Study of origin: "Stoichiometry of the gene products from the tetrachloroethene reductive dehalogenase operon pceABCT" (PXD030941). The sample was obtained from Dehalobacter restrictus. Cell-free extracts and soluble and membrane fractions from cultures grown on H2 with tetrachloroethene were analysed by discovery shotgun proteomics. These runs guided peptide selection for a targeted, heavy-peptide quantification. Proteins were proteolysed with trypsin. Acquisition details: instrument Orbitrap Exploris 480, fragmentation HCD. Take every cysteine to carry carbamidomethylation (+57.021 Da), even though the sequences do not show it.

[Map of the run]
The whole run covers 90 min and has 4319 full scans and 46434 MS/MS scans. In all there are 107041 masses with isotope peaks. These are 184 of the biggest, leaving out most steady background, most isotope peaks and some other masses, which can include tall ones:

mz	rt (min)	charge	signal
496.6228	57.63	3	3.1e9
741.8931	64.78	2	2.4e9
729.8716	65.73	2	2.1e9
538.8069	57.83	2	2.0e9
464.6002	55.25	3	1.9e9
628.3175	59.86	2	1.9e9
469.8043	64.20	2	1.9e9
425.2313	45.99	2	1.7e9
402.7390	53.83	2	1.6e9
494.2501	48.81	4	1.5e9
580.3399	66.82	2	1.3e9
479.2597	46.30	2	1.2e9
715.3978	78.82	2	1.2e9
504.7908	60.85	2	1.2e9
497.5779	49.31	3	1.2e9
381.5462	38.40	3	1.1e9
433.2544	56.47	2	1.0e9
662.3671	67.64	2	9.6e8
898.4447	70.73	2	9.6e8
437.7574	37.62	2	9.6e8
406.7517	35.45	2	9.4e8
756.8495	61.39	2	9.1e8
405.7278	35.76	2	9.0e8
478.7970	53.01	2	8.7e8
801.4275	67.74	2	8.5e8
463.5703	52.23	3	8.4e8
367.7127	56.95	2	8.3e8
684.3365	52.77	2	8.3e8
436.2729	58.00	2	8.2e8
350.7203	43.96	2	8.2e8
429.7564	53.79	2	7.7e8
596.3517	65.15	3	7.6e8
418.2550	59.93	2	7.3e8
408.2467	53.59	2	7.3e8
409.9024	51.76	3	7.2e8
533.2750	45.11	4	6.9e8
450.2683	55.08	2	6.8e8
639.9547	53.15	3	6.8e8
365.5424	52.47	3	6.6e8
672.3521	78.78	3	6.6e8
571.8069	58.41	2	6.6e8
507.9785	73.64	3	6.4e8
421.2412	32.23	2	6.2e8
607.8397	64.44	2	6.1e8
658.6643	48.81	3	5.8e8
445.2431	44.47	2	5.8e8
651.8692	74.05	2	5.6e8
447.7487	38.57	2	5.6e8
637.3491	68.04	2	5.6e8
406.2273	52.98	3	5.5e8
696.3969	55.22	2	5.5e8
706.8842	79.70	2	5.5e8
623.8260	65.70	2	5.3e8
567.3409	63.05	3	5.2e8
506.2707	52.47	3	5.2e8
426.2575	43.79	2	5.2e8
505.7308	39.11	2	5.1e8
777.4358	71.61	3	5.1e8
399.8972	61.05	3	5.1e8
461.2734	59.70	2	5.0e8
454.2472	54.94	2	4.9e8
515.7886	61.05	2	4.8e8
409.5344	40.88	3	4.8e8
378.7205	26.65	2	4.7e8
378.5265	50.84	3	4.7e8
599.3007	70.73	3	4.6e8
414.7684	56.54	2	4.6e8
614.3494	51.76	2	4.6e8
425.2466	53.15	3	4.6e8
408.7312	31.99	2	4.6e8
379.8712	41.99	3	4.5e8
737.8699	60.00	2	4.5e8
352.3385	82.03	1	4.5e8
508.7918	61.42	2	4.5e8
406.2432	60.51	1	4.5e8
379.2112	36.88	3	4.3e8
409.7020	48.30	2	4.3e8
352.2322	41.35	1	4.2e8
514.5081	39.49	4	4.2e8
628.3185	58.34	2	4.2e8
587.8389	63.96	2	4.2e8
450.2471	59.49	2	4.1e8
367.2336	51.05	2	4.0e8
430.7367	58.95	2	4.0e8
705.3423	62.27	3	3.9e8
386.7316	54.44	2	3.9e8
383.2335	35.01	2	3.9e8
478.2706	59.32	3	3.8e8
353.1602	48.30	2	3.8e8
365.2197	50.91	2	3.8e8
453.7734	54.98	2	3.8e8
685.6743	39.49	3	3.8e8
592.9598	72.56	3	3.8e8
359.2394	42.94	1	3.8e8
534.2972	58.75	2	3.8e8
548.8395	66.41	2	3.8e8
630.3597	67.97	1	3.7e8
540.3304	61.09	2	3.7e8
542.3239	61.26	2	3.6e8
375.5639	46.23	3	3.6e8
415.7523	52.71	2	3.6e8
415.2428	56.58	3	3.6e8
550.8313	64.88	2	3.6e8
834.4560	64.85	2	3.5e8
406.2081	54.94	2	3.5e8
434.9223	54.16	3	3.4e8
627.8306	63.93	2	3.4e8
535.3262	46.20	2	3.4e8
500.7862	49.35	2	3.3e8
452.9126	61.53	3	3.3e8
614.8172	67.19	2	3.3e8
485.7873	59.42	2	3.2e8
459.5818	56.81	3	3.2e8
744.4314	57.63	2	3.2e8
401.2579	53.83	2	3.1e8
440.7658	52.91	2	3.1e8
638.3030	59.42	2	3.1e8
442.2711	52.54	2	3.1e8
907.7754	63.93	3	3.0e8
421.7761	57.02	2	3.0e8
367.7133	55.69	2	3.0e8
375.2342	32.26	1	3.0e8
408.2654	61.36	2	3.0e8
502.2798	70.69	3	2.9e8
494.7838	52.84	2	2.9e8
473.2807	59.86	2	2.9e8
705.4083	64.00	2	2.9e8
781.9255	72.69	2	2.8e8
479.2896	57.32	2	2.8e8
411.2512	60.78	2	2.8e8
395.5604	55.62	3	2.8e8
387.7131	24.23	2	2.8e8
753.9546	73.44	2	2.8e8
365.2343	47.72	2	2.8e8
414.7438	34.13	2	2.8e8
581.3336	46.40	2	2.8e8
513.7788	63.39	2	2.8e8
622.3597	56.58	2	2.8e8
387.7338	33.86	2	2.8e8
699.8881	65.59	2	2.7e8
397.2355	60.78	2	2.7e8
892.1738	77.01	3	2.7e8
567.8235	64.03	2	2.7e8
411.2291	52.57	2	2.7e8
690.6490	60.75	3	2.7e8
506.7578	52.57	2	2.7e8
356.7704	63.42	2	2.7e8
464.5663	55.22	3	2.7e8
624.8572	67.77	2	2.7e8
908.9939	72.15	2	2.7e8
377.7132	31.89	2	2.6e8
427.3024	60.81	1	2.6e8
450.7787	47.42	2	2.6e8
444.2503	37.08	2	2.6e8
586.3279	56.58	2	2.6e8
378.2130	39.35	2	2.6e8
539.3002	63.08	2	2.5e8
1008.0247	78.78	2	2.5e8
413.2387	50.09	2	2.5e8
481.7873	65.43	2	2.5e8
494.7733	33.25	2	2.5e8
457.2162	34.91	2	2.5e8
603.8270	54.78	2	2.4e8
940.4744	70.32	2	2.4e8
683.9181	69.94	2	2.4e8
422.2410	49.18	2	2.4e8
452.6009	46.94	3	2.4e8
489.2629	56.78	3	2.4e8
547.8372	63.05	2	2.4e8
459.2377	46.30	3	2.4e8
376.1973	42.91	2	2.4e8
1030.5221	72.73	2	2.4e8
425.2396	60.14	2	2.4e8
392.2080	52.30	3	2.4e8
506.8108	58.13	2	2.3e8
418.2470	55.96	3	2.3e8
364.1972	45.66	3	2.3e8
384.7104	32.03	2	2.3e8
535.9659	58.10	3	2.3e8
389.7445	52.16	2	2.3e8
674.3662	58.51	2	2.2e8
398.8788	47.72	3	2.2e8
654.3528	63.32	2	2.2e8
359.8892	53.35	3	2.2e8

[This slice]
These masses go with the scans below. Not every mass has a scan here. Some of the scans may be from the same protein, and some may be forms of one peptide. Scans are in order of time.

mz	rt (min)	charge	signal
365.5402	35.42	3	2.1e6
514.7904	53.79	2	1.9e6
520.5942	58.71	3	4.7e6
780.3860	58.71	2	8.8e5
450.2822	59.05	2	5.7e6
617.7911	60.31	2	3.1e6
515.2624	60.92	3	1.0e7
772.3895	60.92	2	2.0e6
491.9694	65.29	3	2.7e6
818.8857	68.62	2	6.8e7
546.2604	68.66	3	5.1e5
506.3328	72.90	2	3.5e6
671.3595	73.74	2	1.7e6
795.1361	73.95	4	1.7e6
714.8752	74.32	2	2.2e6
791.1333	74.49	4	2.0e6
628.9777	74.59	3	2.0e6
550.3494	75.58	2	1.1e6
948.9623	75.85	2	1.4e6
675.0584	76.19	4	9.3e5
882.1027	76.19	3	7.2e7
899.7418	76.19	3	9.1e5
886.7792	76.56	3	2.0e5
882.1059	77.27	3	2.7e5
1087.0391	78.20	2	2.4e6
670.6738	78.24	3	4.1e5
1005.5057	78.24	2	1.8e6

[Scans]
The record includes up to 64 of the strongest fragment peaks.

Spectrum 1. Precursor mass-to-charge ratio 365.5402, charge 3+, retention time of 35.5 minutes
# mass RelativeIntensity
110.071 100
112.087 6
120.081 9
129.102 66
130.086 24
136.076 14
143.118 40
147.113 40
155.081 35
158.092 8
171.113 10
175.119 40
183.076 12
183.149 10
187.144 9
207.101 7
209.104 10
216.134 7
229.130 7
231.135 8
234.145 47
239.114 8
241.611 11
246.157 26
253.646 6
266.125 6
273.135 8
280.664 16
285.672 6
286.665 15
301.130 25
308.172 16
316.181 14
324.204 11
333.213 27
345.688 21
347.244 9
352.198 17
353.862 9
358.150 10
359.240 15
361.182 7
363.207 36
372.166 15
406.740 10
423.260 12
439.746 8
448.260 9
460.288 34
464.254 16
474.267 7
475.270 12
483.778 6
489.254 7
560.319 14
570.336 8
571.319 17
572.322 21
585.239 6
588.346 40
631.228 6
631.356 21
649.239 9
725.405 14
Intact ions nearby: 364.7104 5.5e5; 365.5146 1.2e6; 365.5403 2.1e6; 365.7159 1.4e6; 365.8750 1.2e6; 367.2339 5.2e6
Labelled peaks:
175.119  y1 +R
246.157  y2 +A
359.240  y3 +I
460.288  y4 +T
588.346  y5 +Q
725.405  y6 +H
363.207  y6++
448.260  y8++ +GI
483.778  y9++ +A
158.092  y1-NH3
570.336  y5-H2O
571.319  y5-NH3
285.672  y5-H2O++
439.746  y8-NH3++
183.076  b2-NH3
239.114  b3-H2O
352.198  b4-H2O
489.254  b5-H2O
229.130  a3
308.172  int(GIH)
110.071  imm. H
112.087  imm. R-NH3
Possible sequences: {"QAGIHQTIAR": "99%"}

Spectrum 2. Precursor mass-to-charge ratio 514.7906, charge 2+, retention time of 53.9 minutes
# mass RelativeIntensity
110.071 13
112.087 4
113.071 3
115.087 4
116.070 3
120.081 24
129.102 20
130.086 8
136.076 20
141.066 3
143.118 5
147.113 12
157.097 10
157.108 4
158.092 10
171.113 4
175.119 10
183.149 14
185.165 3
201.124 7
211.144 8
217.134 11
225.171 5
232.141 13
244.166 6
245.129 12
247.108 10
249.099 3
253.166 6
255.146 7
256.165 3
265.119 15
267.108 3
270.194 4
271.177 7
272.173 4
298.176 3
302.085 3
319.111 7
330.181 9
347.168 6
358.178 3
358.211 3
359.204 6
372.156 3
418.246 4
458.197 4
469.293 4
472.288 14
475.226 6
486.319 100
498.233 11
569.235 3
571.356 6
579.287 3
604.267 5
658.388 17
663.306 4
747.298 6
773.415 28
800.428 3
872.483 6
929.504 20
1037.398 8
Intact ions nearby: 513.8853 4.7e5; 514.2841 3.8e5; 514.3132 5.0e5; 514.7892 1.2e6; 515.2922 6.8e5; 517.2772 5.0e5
Labelled peaks:
175.119  y1 +R
272.173  y2 +P
359.204  y3 +S
472.288  y4 +L
571.356  y5 +V
658.388  y6 +S
773.415  y7 +D
872.483  y8 +V
929.504  y9 +G
157.097  b2 +VG
256.165  b3 +V
157.108  y1-H2O
158.092  y1-NH3
255.146  y2-NH3
129.102  a2
298.176  int(LSP)
112.087  imm. R-NH3
Possible sequences: {"VGVDSVLSPR": "99%"}

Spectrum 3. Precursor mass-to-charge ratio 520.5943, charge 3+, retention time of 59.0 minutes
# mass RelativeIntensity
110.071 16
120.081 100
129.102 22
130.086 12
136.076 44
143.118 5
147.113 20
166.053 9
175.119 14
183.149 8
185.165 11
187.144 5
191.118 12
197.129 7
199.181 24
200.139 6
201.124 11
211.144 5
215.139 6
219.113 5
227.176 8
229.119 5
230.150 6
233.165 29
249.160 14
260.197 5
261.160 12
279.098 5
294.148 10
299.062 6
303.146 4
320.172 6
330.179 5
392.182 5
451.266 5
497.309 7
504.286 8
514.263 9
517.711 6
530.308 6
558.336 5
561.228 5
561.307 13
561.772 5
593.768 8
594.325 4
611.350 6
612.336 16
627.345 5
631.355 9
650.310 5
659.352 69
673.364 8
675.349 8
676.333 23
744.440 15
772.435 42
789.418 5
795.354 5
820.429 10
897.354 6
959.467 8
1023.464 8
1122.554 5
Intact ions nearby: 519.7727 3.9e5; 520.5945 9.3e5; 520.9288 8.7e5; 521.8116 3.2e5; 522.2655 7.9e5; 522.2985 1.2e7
Labelled peaks:
147.113  y1 +K
294.148  y2 +M[Oxidation]
795.354  y6
1023.464  y8 +DL
593.768  y9++ +Y
650.310  y10++ +I
261.160  b2 +FL
129.102  y1-H2O
130.086  y1-NH3
230.150  y2-CH4SO
959.467  y8-CH4SO
561.772  y9-CH4SO++
233.165  a2
392.182  int(IYD)
120.081  imm. F
136.076  imm. Y
Possible sequences: {"FLIYDLDKEEM[Oxidation]K": "85%"}

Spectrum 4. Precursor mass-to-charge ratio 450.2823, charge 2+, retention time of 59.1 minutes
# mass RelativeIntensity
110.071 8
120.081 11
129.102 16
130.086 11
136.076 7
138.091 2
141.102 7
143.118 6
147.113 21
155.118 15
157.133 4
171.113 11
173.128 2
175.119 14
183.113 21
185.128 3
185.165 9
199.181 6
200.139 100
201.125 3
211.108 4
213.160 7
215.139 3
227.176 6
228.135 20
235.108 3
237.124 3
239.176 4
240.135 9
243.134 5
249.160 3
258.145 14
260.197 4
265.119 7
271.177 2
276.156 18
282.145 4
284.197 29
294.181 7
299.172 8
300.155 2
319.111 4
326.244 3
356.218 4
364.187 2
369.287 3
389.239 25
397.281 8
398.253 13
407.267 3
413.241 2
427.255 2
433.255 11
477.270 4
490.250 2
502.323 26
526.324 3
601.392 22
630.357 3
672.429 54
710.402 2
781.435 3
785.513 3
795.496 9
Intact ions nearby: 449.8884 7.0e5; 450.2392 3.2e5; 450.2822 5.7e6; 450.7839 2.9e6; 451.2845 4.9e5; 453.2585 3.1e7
Labelled peaks:
147.113  y1 +K
276.156  y2 +E
389.239  y3 +L
502.323  y4 +L
601.392  y5 +V
672.429  y6 +A
785.513  y7 +L
228.135  b2 +NL
299.172  b3 +A
129.102  y1-H2O
130.086  y1-NH3
258.145  y2-H2O
211.108  b2-NH3
282.145  b3-NH3
200.139  a2
271.177  a3
143.118  int(AV-CO)
157.133  int(LA-CO)
171.113  int(AV)
185.128  int(LA)
185.165  int(VL-CO)
199.181  int(LL-CO)
213.160  int(VL)
215.139  int(LE-CO)
227.176  int(LL)
243.134  int(LE)
284.197  int(LAV)
326.244  int(VLL)
356.218  int(LLE)
397.281  int(LAVL)
Possible sequences: {"NLAVLLEK": "99%"}

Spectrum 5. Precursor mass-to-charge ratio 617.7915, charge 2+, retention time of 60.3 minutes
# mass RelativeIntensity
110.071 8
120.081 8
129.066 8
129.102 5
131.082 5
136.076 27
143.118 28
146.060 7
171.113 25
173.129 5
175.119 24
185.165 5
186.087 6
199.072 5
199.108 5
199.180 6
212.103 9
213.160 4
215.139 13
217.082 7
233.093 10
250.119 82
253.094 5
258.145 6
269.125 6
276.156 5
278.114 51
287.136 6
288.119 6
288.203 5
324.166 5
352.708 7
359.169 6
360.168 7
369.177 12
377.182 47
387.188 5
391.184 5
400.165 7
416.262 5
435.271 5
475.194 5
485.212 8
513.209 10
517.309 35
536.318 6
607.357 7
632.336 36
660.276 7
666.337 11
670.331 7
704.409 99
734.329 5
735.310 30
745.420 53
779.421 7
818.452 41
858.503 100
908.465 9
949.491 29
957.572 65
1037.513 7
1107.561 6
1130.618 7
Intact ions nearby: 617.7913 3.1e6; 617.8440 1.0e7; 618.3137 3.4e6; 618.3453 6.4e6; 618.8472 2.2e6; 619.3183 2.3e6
Labelled peaks:
360.168  y3 +HFG
475.194  y4 +D
735.310  y6 +PY
171.113  b2 +GL
387.188  b4 +ES
369.177  b4-H2O
143.118  a2
110.071  imm. H
120.081  imm. F
136.076  imm. Y
Possible sequences: {"GLESIPYDHFG": "80%"}

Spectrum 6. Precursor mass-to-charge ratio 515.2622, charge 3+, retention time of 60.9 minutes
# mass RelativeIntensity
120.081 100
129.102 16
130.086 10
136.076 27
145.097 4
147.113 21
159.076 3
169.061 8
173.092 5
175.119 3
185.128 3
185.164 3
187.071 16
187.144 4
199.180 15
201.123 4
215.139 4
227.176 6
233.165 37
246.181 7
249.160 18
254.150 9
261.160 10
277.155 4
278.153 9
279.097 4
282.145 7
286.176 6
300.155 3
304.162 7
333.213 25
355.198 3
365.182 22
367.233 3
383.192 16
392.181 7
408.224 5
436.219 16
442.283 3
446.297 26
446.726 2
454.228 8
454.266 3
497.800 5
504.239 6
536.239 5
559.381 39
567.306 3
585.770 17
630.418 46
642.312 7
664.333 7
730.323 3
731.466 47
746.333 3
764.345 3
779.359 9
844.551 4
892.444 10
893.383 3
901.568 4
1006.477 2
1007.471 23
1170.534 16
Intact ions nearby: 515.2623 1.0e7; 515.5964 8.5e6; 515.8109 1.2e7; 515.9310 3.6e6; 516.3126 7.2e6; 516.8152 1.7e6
Relative to scan 3, this peptide measures about 16.00 Da lighter. Shared peaks include that scan's b2 and y1. Shifted by that mass, divided by the ion's charge: that scan's y2 to 278.153, y6 to 779.359, y8 to 1007.471, y9++ to 585.770, y10++ to 642.312.
Labelled peaks:
147.113  y1 +K
278.153  y2 +M
536.239  y4 +EE
664.333  y5 +K
779.359  y6 +D
892.444  y7 +L
446.726  y7++
1007.471  y8 +D
504.239  y8++
1170.534  y9 +Y
585.770  y9++
642.312  y10++ +I
261.160  b2 +FL
129.102  y1-H2O
130.086  y1-NH3
233.165  a2
199.180  int(LI-CO)
227.176  int(LI)
249.160  int(IY-CO)
277.155  int(IY)
279.097  int(YD)
392.181  int(IYD)
120.081  imm. F
136.076  imm. Y
Possible sequences: {"FLIYDLDKEEMK": "99%"}

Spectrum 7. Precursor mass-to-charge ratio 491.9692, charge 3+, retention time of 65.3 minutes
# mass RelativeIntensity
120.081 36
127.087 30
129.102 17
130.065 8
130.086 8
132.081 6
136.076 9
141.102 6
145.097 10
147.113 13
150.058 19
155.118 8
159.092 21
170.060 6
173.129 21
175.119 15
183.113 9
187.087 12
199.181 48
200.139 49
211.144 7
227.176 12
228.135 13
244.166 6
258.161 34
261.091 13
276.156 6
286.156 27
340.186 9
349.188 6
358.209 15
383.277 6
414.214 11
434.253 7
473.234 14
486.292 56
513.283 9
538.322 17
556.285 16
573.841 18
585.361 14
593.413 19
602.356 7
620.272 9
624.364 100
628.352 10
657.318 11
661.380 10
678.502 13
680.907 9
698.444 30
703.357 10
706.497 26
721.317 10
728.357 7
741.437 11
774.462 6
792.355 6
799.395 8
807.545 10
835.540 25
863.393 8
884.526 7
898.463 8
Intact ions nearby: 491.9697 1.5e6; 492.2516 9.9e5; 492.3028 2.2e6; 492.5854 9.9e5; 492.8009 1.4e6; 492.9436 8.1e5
Labelled peaks:
175.119  y1 +R
538.322  y9++
573.841  y10++ +A
624.364  y11++ +T
680.907  y12++ +I
227.176  b2 +LI
628.352  y5-NH3
741.437  y6-NH3
199.181  a2
486.292  p-NH3+++
120.081  imm. F
Possible sequences: {"LITAGFILSQVRR": "90%"}

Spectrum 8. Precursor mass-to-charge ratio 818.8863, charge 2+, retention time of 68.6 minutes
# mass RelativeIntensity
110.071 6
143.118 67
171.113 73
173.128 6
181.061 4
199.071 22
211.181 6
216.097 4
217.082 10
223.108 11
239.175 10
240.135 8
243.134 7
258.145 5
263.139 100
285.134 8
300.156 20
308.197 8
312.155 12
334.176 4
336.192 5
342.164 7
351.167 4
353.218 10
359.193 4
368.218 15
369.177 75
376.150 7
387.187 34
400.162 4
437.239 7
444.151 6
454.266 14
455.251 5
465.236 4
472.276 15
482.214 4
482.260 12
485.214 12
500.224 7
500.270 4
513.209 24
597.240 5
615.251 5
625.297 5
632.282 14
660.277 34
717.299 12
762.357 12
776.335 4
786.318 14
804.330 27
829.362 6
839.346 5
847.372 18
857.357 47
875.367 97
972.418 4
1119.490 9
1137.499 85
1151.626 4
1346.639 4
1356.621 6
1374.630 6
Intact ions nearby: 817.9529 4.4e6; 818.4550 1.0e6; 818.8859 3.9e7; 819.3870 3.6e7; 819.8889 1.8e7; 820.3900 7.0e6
Labelled peaks:
263.139  y2 +PF
334.176  y3 +A
625.297  y6 +FGS
762.357  y7 +H
1137.499  y10 +PYD
171.113  b2 +GL
300.156  b3 +E
387.187  b4 +S
500.270  b5 +I
1374.630  b13
1119.490  y10-H2O
369.177  b4-H2O
482.260  b5-H2O
1356.621  b13-H2O
143.118  a2
359.193  a4
472.276  a5
1346.639  a13
199.071  int(ES-H2O)
216.097  int(GSA)
217.082  int(ES)
243.134  int(LE)
285.134  int(HF)
376.150  int(PYD)
400.162  int(DHF)
513.209  int(PYDH)
660.277  int(PYDHF)
717.299  int(PYDHFG)
110.071  imm. H
Possible sequences: {"GLESIPYDHFGSAPF": "99%"}

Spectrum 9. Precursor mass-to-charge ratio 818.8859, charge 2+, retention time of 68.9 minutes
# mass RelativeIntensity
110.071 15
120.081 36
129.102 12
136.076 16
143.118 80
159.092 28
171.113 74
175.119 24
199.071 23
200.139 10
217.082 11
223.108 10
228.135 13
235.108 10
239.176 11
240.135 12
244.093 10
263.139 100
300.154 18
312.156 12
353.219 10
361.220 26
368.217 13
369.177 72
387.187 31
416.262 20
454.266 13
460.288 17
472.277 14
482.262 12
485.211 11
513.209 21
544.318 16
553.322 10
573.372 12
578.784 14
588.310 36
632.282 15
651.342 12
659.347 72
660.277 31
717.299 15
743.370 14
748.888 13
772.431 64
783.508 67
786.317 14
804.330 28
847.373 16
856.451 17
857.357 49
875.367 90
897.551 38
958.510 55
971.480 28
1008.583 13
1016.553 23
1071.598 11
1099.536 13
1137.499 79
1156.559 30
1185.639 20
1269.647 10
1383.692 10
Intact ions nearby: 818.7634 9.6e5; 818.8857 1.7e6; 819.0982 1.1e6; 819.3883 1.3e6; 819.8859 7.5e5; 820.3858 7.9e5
Same precursor as scan 8 and at about the same time. The peaks in common include that scan's b2, b3, b4, y2 and y10.
Labelled peaks:
263.139  y2 +PF
1137.499  y10
171.113  b2 +GL
300.154  b3 +E
387.187  b4 +S
369.177  b4-H2O
482.262  b5-H2O
143.118  a2
513.209  int(PYDH)
660.277  int(PYDHF)
717.299  int(PYDHFG)
110.071  imm. H
120.081  imm. F
136.076  imm. Y
Possible sequences: {"GLESIPYDHFGSAPF": "80%"}

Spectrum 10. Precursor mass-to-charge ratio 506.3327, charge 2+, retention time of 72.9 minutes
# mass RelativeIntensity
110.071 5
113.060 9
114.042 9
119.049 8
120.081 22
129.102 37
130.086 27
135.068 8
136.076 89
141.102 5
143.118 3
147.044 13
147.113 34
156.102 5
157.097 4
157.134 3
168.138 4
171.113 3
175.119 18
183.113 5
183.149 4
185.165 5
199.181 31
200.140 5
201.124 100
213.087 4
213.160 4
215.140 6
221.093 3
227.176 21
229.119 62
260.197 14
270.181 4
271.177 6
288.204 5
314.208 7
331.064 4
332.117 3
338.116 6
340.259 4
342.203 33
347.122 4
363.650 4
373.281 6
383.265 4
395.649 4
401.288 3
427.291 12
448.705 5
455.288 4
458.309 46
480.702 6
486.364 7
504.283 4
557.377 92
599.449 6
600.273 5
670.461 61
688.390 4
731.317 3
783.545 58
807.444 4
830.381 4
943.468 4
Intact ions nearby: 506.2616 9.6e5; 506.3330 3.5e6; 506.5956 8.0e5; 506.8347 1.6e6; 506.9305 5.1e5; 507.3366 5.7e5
Labelled peaks:
175.119  y1 +R
288.204  y2 +L
401.288  y3 +I
458.309  y4 +G
557.377  y5 +V
670.461  y6 +I
783.545  y7 +L
229.119  b2 +DI
342.203  b3 +L
455.288  b4 +I
271.177  y2-NH3
201.124  a2
314.208  a3
427.291  a4
129.102  int(VG-CO)
143.118  int(GI-CO)
157.097  int(VG)
171.113  int(GI)
185.165  int(IV-CO)
199.181  int(IL-CO)
213.160  int(IV)
227.176  int(IL)
270.181  int(IVG)
340.259  int(ILI)
383.265  int(LIVG)
Possible sequences: {"DILIVGILR": "98%"}

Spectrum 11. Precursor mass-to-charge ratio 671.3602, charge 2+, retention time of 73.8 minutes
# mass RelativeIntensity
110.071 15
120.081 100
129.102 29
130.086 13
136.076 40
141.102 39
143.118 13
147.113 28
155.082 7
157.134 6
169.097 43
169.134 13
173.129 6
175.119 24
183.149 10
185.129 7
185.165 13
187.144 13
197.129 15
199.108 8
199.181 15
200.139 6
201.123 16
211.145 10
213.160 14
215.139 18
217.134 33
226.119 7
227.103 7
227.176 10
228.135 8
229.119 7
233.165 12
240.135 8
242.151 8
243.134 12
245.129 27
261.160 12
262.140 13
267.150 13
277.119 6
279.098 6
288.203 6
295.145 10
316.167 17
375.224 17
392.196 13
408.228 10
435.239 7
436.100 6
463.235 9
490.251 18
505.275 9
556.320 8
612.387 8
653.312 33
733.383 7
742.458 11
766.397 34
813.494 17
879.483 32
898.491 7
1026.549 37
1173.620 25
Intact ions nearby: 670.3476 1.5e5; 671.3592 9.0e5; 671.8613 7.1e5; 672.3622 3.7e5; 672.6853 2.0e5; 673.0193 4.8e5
Labelled peaks:
147.113  y1 +K
262.140  y2 +D
375.224  y3 +L
490.251  y4 +D
653.312  y5 +Y
766.397  y6 +I
879.483  y7 +L
1026.549  y8 +F
1173.620  y9 +F
169.097  b2 +AP
316.167  b3 +F
463.235  b4 +F
129.102  y1-H2O
130.086  y1-NH3
141.102  a2
435.239  a4
199.181  int(LI-CO)
201.123  int(DL-CO)
217.134  int(PF-CO)
227.176  int(LI)
229.119  int(DL)
233.165  int(FL-CO)
245.129  int(PF)
261.160  int(FL)
267.150  int(FF-CO)
279.098  int(YD)
295.145  int(FF)
392.196  int(PFF)
408.228  int(FFL)
120.081  imm. F
136.076  imm. Y
Possible sequences: {"APFFLIYDLDK": "99%"}

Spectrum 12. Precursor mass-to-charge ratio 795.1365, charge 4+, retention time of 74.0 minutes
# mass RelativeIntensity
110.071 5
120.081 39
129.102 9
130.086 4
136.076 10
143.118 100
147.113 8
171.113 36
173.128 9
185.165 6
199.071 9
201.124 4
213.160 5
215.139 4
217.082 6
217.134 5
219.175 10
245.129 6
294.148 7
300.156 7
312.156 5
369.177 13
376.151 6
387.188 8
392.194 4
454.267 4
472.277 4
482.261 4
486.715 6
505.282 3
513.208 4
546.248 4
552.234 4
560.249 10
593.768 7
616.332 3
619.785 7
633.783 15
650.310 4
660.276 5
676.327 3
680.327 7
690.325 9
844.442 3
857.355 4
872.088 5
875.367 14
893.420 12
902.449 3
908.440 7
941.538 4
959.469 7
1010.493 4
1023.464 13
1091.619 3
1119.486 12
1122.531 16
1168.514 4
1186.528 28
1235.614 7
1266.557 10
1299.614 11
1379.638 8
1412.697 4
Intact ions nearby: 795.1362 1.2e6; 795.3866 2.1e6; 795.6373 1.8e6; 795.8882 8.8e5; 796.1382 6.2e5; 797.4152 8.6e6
Relative to scan 3, this peptide measures about 1617.76 Da heavier. Shared peaks include that scan's y1, y2, y8, y9++ and y10++.
Labelled peaks:
147.113  y1 +K
294.148  y2 +M[Oxidation]
552.234  y4 +EE
680.327  y5 +K
908.440  y7 +LD
1023.464  y8 +D
1186.528  y9 +Y
593.768  y9++
1299.614  y10 +I
650.310  y10++
1412.697  y11 +L
902.449  y14++ +PFF
893.420  y22+++
171.113  b2 +GL
300.156  b3 +E
387.188  b4 +S
129.102  y1-H2O
130.086  y1-NH3
616.332  y5-CH4SO
844.442  y7-CH4SO
959.469  y8-CH4SO
1122.531  y9-CH4SO
1168.514  y9-H2O
1235.614  y10-CH4SO
369.177  b4-H2O
482.261  b5-H2O
143.118  a2
173.128  int(SI-CO)
199.071  int(ES-H2O)
201.124  int(SI)
217.082  int(ES)
217.134  int(PF-CO)
245.129  int(PF)
376.151  int(PYD)
392.194  int(PFF)
505.282  int(PFFL)
513.208  int(PYDH)
660.276  int(PYDHF)
110.071  imm. H
120.081  imm. F
136.076  imm. Y
Possible sequences: {"GLESIPYDHFGSAPFFLIYDLDKEEM[Oxidation]K": "99%"}

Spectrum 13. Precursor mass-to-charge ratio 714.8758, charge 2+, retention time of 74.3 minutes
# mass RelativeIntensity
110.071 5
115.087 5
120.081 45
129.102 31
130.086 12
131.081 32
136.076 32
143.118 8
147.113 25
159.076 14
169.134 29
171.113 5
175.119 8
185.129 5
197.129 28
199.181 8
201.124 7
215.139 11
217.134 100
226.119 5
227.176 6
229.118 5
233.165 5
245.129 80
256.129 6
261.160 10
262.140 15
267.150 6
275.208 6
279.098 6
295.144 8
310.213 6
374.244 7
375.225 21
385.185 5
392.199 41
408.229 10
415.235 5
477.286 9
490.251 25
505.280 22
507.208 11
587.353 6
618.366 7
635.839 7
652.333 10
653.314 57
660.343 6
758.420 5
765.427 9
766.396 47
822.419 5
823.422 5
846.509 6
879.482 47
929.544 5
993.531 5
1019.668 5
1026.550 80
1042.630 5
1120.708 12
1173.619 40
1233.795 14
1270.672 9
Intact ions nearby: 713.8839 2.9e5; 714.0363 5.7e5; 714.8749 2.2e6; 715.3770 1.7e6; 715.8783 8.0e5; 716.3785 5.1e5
Compared with scan 11, the neutral mass is about 87.03 Da heavier. Recurring here: that scan's y2, y3, y4, y5, y6, y7, y8 and y9. Shifted by that mass: that scan's b2 to 256.129 (b3 here).
Labelled peaks:
147.113  y1 +K
262.140  y2 +D
375.225  y3 +L
490.251  y4 +D
653.314  y5 +Y
766.396  y6 +I
879.482  y7 +L
1026.550  y8 +F
1173.619  y9 +F
1270.672  y10 +P
635.839  y10++
159.076  b2 +SA
256.129  b3 +P
129.102  y1-H2O
130.086  y1-NH3
385.185  b4-H2O
758.420  b7-H2O
131.081  a2
199.181  int(LI-CO)
201.124  int(DL-CO)
217.134  int(PF-CO)
227.176  int(LI)
229.118  int(DL)
233.165  int(FL-CO)
245.129  int(PF)
261.160  int(FL)
267.150  int(FF-CO)
279.098  int(YD)
295.144  int(FF)
374.244  int(FLI)
392.199  int(PFF)
408.229  int(FFL)
505.280  int(PFFL)
507.208  int(YDLD)
618.366  int(PFFLI)
120.081  imm. F
136.076  imm. Y
Possible sequences: {"SAPFFLIYDLDK": "99%"}

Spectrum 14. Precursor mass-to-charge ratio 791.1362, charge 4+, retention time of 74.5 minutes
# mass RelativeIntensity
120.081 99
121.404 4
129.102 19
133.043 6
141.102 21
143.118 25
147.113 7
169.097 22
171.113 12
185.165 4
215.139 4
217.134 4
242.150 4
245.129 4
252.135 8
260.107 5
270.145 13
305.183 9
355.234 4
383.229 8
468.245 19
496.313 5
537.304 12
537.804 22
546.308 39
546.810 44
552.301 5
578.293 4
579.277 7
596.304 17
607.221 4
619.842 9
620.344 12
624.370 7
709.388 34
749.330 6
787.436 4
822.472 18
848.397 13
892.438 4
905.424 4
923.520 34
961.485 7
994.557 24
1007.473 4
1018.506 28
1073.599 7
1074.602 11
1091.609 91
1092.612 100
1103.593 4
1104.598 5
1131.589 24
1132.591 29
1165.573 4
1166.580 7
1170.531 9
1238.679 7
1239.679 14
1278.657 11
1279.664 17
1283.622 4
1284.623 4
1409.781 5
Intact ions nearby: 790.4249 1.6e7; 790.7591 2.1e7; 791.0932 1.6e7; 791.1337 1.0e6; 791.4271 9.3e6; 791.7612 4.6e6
Relative to scan 12, the neutral mass is about 16.00 Da lighter. Recurring here: that scan's b2 and y1. Shifted by that mass: that scan's y7 to 892.438, y8 to 1007.473, y9 to 1170.531, y10 to 1283.622.
Labelled peaks:
147.113  y1 +K
892.438  y7
1007.473  y8 +D
1170.531  y9 +Y
1283.622  y10 +I
171.113  b2 +GL
129.102  y1-H2O
260.107  y4-NH3++
143.118  a2
120.081  imm. F
1284.623  y10 isotope
Possible sequences: {"GLESIPYDHFGSAPFFLIYDLDKEEMK": "60%"}

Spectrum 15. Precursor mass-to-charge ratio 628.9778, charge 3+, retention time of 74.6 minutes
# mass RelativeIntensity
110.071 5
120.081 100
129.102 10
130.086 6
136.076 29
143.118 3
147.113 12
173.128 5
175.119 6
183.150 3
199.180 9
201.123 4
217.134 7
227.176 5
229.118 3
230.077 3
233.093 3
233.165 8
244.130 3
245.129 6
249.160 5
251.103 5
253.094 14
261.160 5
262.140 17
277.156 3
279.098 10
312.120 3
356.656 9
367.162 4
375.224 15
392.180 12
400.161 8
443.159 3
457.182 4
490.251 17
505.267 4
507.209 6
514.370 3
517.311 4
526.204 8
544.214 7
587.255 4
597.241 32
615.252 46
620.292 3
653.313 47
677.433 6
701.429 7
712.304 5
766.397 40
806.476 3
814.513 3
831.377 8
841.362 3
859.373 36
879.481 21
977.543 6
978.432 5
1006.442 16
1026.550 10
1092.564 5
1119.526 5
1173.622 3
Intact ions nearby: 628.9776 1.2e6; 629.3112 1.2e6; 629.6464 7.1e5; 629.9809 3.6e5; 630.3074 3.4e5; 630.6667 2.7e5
Relative to scan 13, this peptide measures about 456.17 Da heavier. Shared peaks include that scan's y2, y3, y4, y5, y6, y7, y8 and y9. Shifted by that mass: scan 13's b2 to 615.252 (b6 here), b3 to 712.304 (b7 here).
Labelled peaks:
147.113  y1 +K
262.140  y2 +D
375.224  y3 +L
490.251  y4 +D
653.313  y5 +Y
766.397  y6 +I
879.481  y7 +L
1026.550  y8 +F
1173.622  y9 +F
253.094  b2 +DH
400.161  b3 +F
457.182  b4 +G
544.214  b5 +S
615.252  b6 +A
712.304  b7 +P
356.656  b7++
859.373  b8 +F
1006.442  b9 +F
1119.526  b10 +L
129.102  y1-H2O
130.086  y1-NH3
244.130  y2-H2O
505.267  y8-NH3++
526.204  b5-H2O
597.241  b6-H2O
841.362  b8-H2O
587.255  a6
831.377  a8
199.180  int(LI-CO)
201.123  int(DL-CO)
217.134  int(PF-CO)
227.176  int(LI)
229.118  int(DL)
233.165  int(FL-CO)
245.129  int(PF)
249.160  int(IY-CO)
251.103  int(YD-CO)
261.160  int(FL)
277.156  int(IY)
279.098  int(YD)
392.180  int(IYD)
507.209  int(YDLD)
110.071  imm. H
120.081  imm. F
136.076  imm. Y
Possible sequences: {"DHFGSAPFFLIYDLDK": "99%"}

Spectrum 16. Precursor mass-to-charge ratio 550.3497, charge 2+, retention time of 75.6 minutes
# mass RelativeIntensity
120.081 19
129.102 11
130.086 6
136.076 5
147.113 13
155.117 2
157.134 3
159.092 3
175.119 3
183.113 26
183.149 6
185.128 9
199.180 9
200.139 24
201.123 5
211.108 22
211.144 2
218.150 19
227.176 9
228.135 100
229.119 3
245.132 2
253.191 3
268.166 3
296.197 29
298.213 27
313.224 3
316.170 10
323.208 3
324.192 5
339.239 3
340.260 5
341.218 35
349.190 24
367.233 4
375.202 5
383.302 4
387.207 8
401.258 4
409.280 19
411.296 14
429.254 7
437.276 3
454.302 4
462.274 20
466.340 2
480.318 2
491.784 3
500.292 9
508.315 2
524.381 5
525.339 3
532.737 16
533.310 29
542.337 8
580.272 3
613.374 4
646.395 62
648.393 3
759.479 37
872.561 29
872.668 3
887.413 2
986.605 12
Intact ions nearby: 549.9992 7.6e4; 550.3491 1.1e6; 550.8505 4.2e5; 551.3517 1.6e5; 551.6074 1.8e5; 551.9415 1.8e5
Labelled peaks:
147.113  y1 +K
218.150  y2 +A
349.190  y3 +M
462.274  y4 +L
533.310  y5 +A
646.395  y6 +L
759.479  y7 +L
872.561  y8 +L
986.605  y9 +N
228.135  b2 +LN
341.218  b3 +L
454.302  b4 +L
129.102  y1-H2O
130.086  y1-NH3
201.123  y2-NH3
211.108  b2-NH3
323.208  b3-H2O
324.192  b3-NH3
437.276  b4-NH3
200.139  a2
313.224  a3
157.134  int(LA-CO)
185.128  int(LA)
199.180  int(LL-CO)
227.176  int(LL)
245.132  int(LM)
298.213  int(LLA)
316.170  int(ALM)
340.260  int(LLL)
387.207  int(ALMA)
411.296  int(LLLA)
429.254  int(LALM)
Possible sequences: {"LNLLLALMAK": "99%"}

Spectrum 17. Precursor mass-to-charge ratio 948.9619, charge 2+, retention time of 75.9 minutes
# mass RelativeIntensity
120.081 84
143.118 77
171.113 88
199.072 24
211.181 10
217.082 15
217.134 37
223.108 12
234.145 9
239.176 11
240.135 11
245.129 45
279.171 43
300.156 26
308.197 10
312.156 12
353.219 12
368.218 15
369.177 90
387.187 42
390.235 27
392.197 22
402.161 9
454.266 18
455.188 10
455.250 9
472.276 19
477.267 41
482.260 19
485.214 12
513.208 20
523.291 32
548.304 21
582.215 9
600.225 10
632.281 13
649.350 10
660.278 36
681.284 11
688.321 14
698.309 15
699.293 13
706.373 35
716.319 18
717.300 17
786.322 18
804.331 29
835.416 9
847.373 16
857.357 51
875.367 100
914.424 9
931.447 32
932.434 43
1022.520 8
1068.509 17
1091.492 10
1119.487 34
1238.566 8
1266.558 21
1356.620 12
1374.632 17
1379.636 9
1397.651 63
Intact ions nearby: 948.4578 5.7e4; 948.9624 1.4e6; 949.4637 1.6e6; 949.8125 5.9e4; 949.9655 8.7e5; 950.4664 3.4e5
Relative to scan 8, the neutral mass is about 260.15 Da heavier. The peaks in common include that scan's b2, b3, b4 and b13. Shifted by that mass: that scan's y2 to 523.291 (y4 here), y10 to 1397.651 (y12 here).
Labelled peaks:
279.171  y2 +FL
523.291  y4 +PF
1397.651  y12
171.113  b2 +GL
300.156  b3 +E
387.187  b4 +S
1374.632  b13
1379.636  y12-H2O
369.177  b4-H2O
482.260  b5-H2O
1356.620  b13-H2O
143.118  a2
392.197  int(PFF)
513.208  int(PYDH)
660.278  int(PYDHF)
717.300  int(PYDHFG)
120.081  imm. F
Possible sequences: {"GLESIPYDHFGSAPFFL": "90%"}

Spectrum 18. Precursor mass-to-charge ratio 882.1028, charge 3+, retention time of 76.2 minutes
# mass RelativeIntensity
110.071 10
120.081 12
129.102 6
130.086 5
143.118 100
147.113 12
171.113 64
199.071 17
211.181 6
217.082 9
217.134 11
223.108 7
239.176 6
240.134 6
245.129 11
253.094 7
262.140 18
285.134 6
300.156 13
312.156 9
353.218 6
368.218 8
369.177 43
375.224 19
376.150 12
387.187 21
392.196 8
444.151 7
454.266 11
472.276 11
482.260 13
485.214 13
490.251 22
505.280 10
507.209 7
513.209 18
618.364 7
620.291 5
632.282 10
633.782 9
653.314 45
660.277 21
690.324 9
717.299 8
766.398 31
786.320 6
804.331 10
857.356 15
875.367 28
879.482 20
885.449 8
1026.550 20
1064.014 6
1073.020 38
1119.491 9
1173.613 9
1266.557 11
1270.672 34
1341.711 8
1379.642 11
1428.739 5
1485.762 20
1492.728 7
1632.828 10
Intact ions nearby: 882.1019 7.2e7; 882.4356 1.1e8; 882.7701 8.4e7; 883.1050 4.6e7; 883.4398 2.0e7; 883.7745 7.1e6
Against scan 17, this peptide measures about 747.38 Da heavier. The peaks in common include scan 17's b2, b3 and b4. Shifted by that mass: that scan's y2 to 1026.550 (y8 here), y4 to 1270.672 (y10 here).
Labelled peaks:
147.113  y1 +K
262.140  y2 +D
375.224  y3 +L
490.251  y4 +D
653.314  y5 +Y
766.398  y6 +I
879.482  y7 +L
1026.550  y8 +F
1173.613  y9 +F
1270.672  y10 +P
1341.711  y11 +A
1428.739  y12 +S
1485.762  y13 +G
1632.828  y14 +F
885.449  y15++ +H
1073.020  y18++ +PYD
171.113  b2 +GL
300.156  b3 +E
387.187  b4 +S
129.102  y1-H2O
130.086  y1-NH3
1064.014  y18-H2O++
369.177  b4-H2O
482.260  b5-H2O
143.118  a2
199.071  int(ES-H2O)
217.082  int(ES)
217.134  int(PF-CO)
245.129  int(PF)
253.094  int(DH)
285.134  int(HF)
376.150  int(PYD)
392.196  int(PFF)
505.280  int(PFFL)
507.209  int(YDLD)
513.209  int(PYDH)
618.364  int(PFFLI)
660.277  int(PYDHF)
717.299  int(PYDHFG)
110.071  imm. H
120.081  imm. F
Possible sequences: {"GLESIPYDHFGSAPFFLIYDLDK": "99%"}

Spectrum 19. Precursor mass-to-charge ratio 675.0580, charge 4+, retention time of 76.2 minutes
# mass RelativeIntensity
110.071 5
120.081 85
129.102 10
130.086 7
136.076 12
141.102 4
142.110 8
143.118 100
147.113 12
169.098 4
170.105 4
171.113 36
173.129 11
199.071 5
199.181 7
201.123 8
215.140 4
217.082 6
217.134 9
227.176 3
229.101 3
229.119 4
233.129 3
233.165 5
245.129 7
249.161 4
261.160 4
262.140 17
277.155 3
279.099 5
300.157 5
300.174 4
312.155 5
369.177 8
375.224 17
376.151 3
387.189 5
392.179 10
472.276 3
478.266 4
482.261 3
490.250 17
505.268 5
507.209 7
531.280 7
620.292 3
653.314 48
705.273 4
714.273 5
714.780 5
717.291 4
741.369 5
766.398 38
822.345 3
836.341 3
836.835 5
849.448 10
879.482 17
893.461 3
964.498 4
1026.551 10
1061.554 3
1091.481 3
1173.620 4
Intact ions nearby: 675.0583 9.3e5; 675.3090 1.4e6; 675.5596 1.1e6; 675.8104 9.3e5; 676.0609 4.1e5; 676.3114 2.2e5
Against scan 18, this peptide measures about 52.92 Da heavier. Recurring here: that scan's y2, y3, y4, y5, y6, y7, y8 and y9.
Labelled peaks:
147.113  y1 +K
262.140  y2 +D
375.224  y3 +L
490.250  y4 +D
653.314  y5 +Y
766.398  y6 +I
879.482  y7 +L
1026.551  y8 +F
1173.620  y9 +F
171.113  b2 +GL
300.157  b3 +E
387.189  b4 +S
714.273  b13++
836.341  b15++ +PF
129.102  y1-H2O
130.086  y1-NH3
505.268  y8-NH3++
369.177  b4-H2O
482.261  b5-H2O
705.273  b13-H2O++
143.118  a2
141.102  int(AP-CO)
169.098  int(AP)
173.129  int(SI-CO)
199.071  int(ES-H2O)
199.181  int(LI-CO)
201.123  int(SI)
217.082  int(ES)
217.134  int(PF-CO)
227.176  int(LI)
229.119  int(DL)
233.165  int(FL-CO)
245.129  int(PF)
249.161  int(IY-CO)
261.160  int(FL)
277.155  int(IY)
279.099  int(YD)
392.179  int(IYD)
507.209  int(YDLD)
110.071  imm. H
120.081  imm. F
136.076  imm. Y
714.780  b13++ isotope
836.835  b15++ isotope
Possible sequences: {"GLESIPYDHFGSAPFFLIYDLDK plus an iron(III) ion in place of three protons (+52.911 Da), site not determined": "90%"}

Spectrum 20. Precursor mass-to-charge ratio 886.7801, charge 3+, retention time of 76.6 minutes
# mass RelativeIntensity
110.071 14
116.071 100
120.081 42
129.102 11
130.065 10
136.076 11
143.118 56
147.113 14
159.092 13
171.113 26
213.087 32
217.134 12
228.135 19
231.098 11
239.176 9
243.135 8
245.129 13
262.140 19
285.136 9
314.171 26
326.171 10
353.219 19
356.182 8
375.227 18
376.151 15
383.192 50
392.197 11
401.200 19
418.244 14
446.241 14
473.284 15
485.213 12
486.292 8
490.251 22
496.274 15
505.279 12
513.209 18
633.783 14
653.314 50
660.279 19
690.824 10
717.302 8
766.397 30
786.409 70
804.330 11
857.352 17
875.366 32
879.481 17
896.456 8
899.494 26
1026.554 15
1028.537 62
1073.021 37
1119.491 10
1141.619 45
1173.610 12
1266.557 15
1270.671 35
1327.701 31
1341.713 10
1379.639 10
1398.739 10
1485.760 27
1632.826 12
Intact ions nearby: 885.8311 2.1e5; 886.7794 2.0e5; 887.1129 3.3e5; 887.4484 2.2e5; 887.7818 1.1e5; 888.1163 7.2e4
Relative to scan 18, the neutral mass is about 14.03 Da heavier. The peaks in common include that scan's y7, y8, y9, y10, y11, y13, y14 and y18++.
Labelled peaks:
147.113  y1 +K
262.140  y2 +D
375.227  y3 +L
490.251  y4 +D
653.314  y5 +Y
766.397  y6 +I
879.481  y7 +L
1026.554  y8 +F
1173.610  y9 +F
1270.671  y10 +P
1341.713  y11 +A
1485.760  y13 +GS
1632.826  y14 +F
1073.021  y18++
171.113  b2 +GL
314.171  b3 +E[Methyl]
401.200  b4 +S
129.102  y1-H2O
383.192  b4-H2O
496.274  b5-H2O
143.118  a2
213.087  int(E[Methyl]S-H2O)
217.134  int(PF-CO)
231.098  int(E[Methyl]S)
245.129  int(PF)
285.136  int(HF)
376.151  int(PYD)
392.197  int(PFF)
505.279  int(PFFL)
513.209  int(PYDH)
660.279  int(PYDHF)
717.302  int(PYDHFG)
110.071  imm. H
120.081  imm. F
136.076  imm. Y
Possible sequences: {"GLE[Methyl]SIPYDHFGSAPFFLIYDLDK": "90%"}

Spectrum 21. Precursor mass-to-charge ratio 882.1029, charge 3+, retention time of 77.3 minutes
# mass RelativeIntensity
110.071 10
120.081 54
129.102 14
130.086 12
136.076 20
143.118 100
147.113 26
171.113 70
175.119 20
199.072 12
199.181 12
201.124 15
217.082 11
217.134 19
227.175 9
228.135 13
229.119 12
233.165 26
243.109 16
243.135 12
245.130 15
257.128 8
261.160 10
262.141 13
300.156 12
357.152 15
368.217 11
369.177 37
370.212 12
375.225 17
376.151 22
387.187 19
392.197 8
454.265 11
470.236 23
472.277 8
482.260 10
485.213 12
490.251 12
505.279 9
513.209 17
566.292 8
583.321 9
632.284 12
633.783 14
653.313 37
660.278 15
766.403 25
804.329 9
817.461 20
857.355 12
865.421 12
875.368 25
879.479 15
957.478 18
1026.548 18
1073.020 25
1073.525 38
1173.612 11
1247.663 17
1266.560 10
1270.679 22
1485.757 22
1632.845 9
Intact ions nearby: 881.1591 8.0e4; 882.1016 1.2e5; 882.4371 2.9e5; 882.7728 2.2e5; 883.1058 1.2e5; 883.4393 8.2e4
Same precursor as scan 18. The peaks in common include that scan's y6, y7, y8, y9, y10, y13, y14 and y18++.
Labelled peaks:
147.113  y1 +K
262.141  y2 +D
375.225  y3 +L
490.251  y4 +D
653.313  y5 +Y
766.403  y6 +I
879.479  y7 +L
1026.548  y8 +F
1173.612  y9 +F
1270.679  y10 +P
1485.757  y13 +GSA
1632.845  y14 +F
1073.020  y18++
171.113  b2 +GL
300.156  b3 +E
387.187  b4 +S
129.102  y1-H2O
130.086  y1-NH3
369.177  b4-H2O
482.260  b5-H2O
143.118  a2
199.072  int(ES-H2O)
199.181  int(LI-CO)
201.124  int(SI)
217.082  int(ES)
217.134  int(PF-CO)
227.175  int(LI)
229.119  int(DL)
233.165  int(FL-CO)
243.135  int(LE)
245.130  int(PF)
261.160  int(FL)
376.151  int(PYD)
392.197  int(PFF)
505.279  int(PFFL)
513.209  int(PYDH)
660.278  int(PYDHF)
110.071  imm. H
120.081  imm. F
136.076  imm. Y
1073.525  y18++ isotope
Possible sequences: {"GLESIPYDHFGSAPFFLIYDLDK": "99%"}

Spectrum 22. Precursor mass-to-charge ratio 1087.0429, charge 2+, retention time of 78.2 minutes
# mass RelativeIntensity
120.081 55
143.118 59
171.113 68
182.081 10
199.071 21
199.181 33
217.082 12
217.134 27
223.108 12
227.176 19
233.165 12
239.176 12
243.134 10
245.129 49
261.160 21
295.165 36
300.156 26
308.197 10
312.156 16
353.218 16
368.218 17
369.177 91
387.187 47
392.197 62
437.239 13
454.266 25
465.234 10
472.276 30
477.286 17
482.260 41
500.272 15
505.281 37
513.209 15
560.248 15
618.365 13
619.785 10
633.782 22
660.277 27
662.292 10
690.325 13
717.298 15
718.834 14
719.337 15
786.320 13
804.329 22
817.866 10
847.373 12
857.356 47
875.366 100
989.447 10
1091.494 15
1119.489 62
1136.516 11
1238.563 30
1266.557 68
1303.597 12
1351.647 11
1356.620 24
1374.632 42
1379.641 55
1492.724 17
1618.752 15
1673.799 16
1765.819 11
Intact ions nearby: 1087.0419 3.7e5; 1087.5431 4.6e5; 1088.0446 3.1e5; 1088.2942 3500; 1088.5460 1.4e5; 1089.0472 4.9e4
Against scan 17, this peptide measures about 276.16 Da heavier. The peaks in common include that scan's b2, b3, b4 and b13. Shifted by that mass: scan 17's y12 to 1673.799 (y14 here).
Labelled peaks:
182.081  y1 +Y
295.165  y2 +I
1673.799  y14
171.113  b2 +GL
300.156  b3 +E
387.187  b4 +S
500.272  b5 +I
1303.597  b12
1374.632  b13 +A
1618.752  b15 +PF
1765.819  b16 +F
369.177  b4-H2O
482.260  b5-H2O
1356.620  b13-H2O
143.118  a2
472.276  a5
392.197  int(PFF)
505.281  int(PFFL)
513.209  int(PYDH)
618.365  int(PFFLI)
660.277  int(PYDHF)
717.298  int(PYDHFG)
120.081  imm. F
Possible sequences: {"GLESIPYDHFGSAPFFLIY": "90%"}

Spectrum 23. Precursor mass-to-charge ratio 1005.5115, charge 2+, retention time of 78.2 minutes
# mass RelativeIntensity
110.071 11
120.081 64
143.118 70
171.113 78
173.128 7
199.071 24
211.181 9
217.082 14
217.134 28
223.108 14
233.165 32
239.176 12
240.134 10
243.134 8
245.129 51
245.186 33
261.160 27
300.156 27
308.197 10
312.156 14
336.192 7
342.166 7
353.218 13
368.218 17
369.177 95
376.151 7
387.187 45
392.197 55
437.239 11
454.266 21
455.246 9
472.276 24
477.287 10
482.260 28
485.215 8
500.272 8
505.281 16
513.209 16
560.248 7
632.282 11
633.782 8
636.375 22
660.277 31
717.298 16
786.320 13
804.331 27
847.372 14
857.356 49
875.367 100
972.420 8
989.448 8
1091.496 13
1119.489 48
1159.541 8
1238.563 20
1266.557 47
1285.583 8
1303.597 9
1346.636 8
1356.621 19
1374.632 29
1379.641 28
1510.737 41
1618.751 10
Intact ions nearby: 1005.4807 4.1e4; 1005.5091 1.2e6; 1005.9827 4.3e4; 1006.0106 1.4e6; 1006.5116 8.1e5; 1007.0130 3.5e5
Compared with scan 17, the neutral mass is about 113.10 Da heavier. The peaks in common include that scan's b2, b3, b4 and b13. Shifted by that mass: scan 17's y4 to 636.375 (y5 here), y12 to 1510.737 (y13 here).
Labelled peaks:
245.186  y2 +LI
636.375  y5 +PFF
1510.737  y13
171.113  b2 +GL
300.156  b3 +E
387.187  b4 +S
500.272  b5 +I
1159.541  b10
1303.597  b12 +GS
1374.632  b13 +A
1618.751  b15 +PF
369.177  b4-H2O
482.260  b5-H2O
1285.583  b12-H2O
1356.621  b13-H2O
143.118  a2
472.276  a5
1346.636  a13
376.151  int(PYD)
392.197  int(PFF)
505.281  int(PFFL)
513.209  int(PYDH)
660.277  int(PYDHF)
717.298  int(PYDHFG)
110.071  imm. H
120.081  imm. F
Possible sequences: {"GLESIPYDHFGSAPFFLI": "90%"}

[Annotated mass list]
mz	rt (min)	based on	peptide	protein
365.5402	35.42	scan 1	QAGIHQTIAR	trkA
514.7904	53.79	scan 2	VGVDSVLSPR	trkA
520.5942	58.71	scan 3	FLIYDLDKEEM[Oxidation]K	Diguanylate cyclase (A0A857DJ63)
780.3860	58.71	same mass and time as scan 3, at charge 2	FLIYDLDKEEM[Oxidation]K	Diguanylate cyclase (A0A857DJ63)
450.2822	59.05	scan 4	NLAVLLEK	trkA
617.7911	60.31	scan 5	GLESIPYDHFG (uncertain)	Diguanylate cyclase (A0A857DJ63), if the peptide is right
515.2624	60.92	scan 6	FLIYDLDKEEMK	Diguanylate cyclase (A0A857DJ63)
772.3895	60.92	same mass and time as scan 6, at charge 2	FLIYDLDKEEMK	Diguanylate cyclase (A0A857DJ63)
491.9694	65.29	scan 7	LITAGFILSQVRR	trkA
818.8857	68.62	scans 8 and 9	GLESIPYDHFGSAPF	Diguanylate cyclase (A0A857DJ63)
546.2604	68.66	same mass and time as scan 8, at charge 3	GLESIPYDHFGSAPF	Diguanylate cyclase (A0A857DJ63)
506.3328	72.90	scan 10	DILIVGILR	trkA
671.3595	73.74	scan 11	APFFLIYDLDK	Diguanylate cyclase (A0A857DJ63)
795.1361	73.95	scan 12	GLESIPYDHFGSAPFFLIYDLDKEEM[Oxidation]K	Diguanylate cyclase (A0A857DJ63)
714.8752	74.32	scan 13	SAPFFLIYDLDK	Diguanylate cyclase (A0A857DJ63)
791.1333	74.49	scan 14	GLESIPYDHFGSAPFFLIYDLDKEEMK (uncertain)	Diguanylate cyclase (A0A857DJ63), if the peptide is right
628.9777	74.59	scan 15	DHFGSAPFFLIYDLDK	Diguanylate cyclase (A0A857DJ63)
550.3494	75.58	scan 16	LNLLLALMAK	trkA
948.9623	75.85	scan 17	GLESIPYDHFGSAPFFL	Diguanylate cyclase (A0A857DJ63)
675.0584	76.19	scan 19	GLESIPYDHFGSAPFFLIYDLDK + an iron(III) ion in place of three protons (+52.911 Da) (site open)	Diguanylate cyclase (A0A857DJ63)
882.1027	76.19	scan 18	GLESIPYDHFGSAPFFLIYDLDK	Diguanylate cyclase (A0A857DJ63)
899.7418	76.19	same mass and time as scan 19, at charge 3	GLESIPYDHFGSAPFFLIYDLDK plus an iron(III) ion in place of three protons (+52.911 Da), site not determined	Diguanylate cyclase (A0A857DJ63)
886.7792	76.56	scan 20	GLE[Methyl]SIPYDHFGSAPFFLIYDLDK	Diguanylate cyclase (A0A857DJ63)
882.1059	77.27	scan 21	GLESIPYDHFGSAPFFLIYDLDK	Diguanylate cyclase (A0A857DJ63)
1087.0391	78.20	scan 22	GLESIPYDHFGSAPFFLIY	Diguanylate cyclase (A0A857DJ63)
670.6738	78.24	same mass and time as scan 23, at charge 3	GLESIPYDHFGSAPFFLI	Diguanylate cyclase (A0A857DJ63)
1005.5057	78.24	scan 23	GLESIPYDHFGSAPFFLI	Diguanylate cyclase (A0A857DJ63)

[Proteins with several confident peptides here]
- Scans 1, 2, 4, 7, 10 and 16: 6 peptides of Trk system potassium uptake protein TrkA (trkA, A0A857DJZ2). These scans cover residues 88-97, 177-185, 241-248, 306-315 and 338-360 of its 443 residues.
- Scans 3, 6, 8, 11, 12, 13, 15, 17, 18, 19, 20, 21, 22 and 23: 10 peptides of Diguanylate cyclase (GQ588_12120, A0A857DJ63). These scans cover residues 12-38 of its 121 residues. Scans 5, 9 and 14 may belong here too.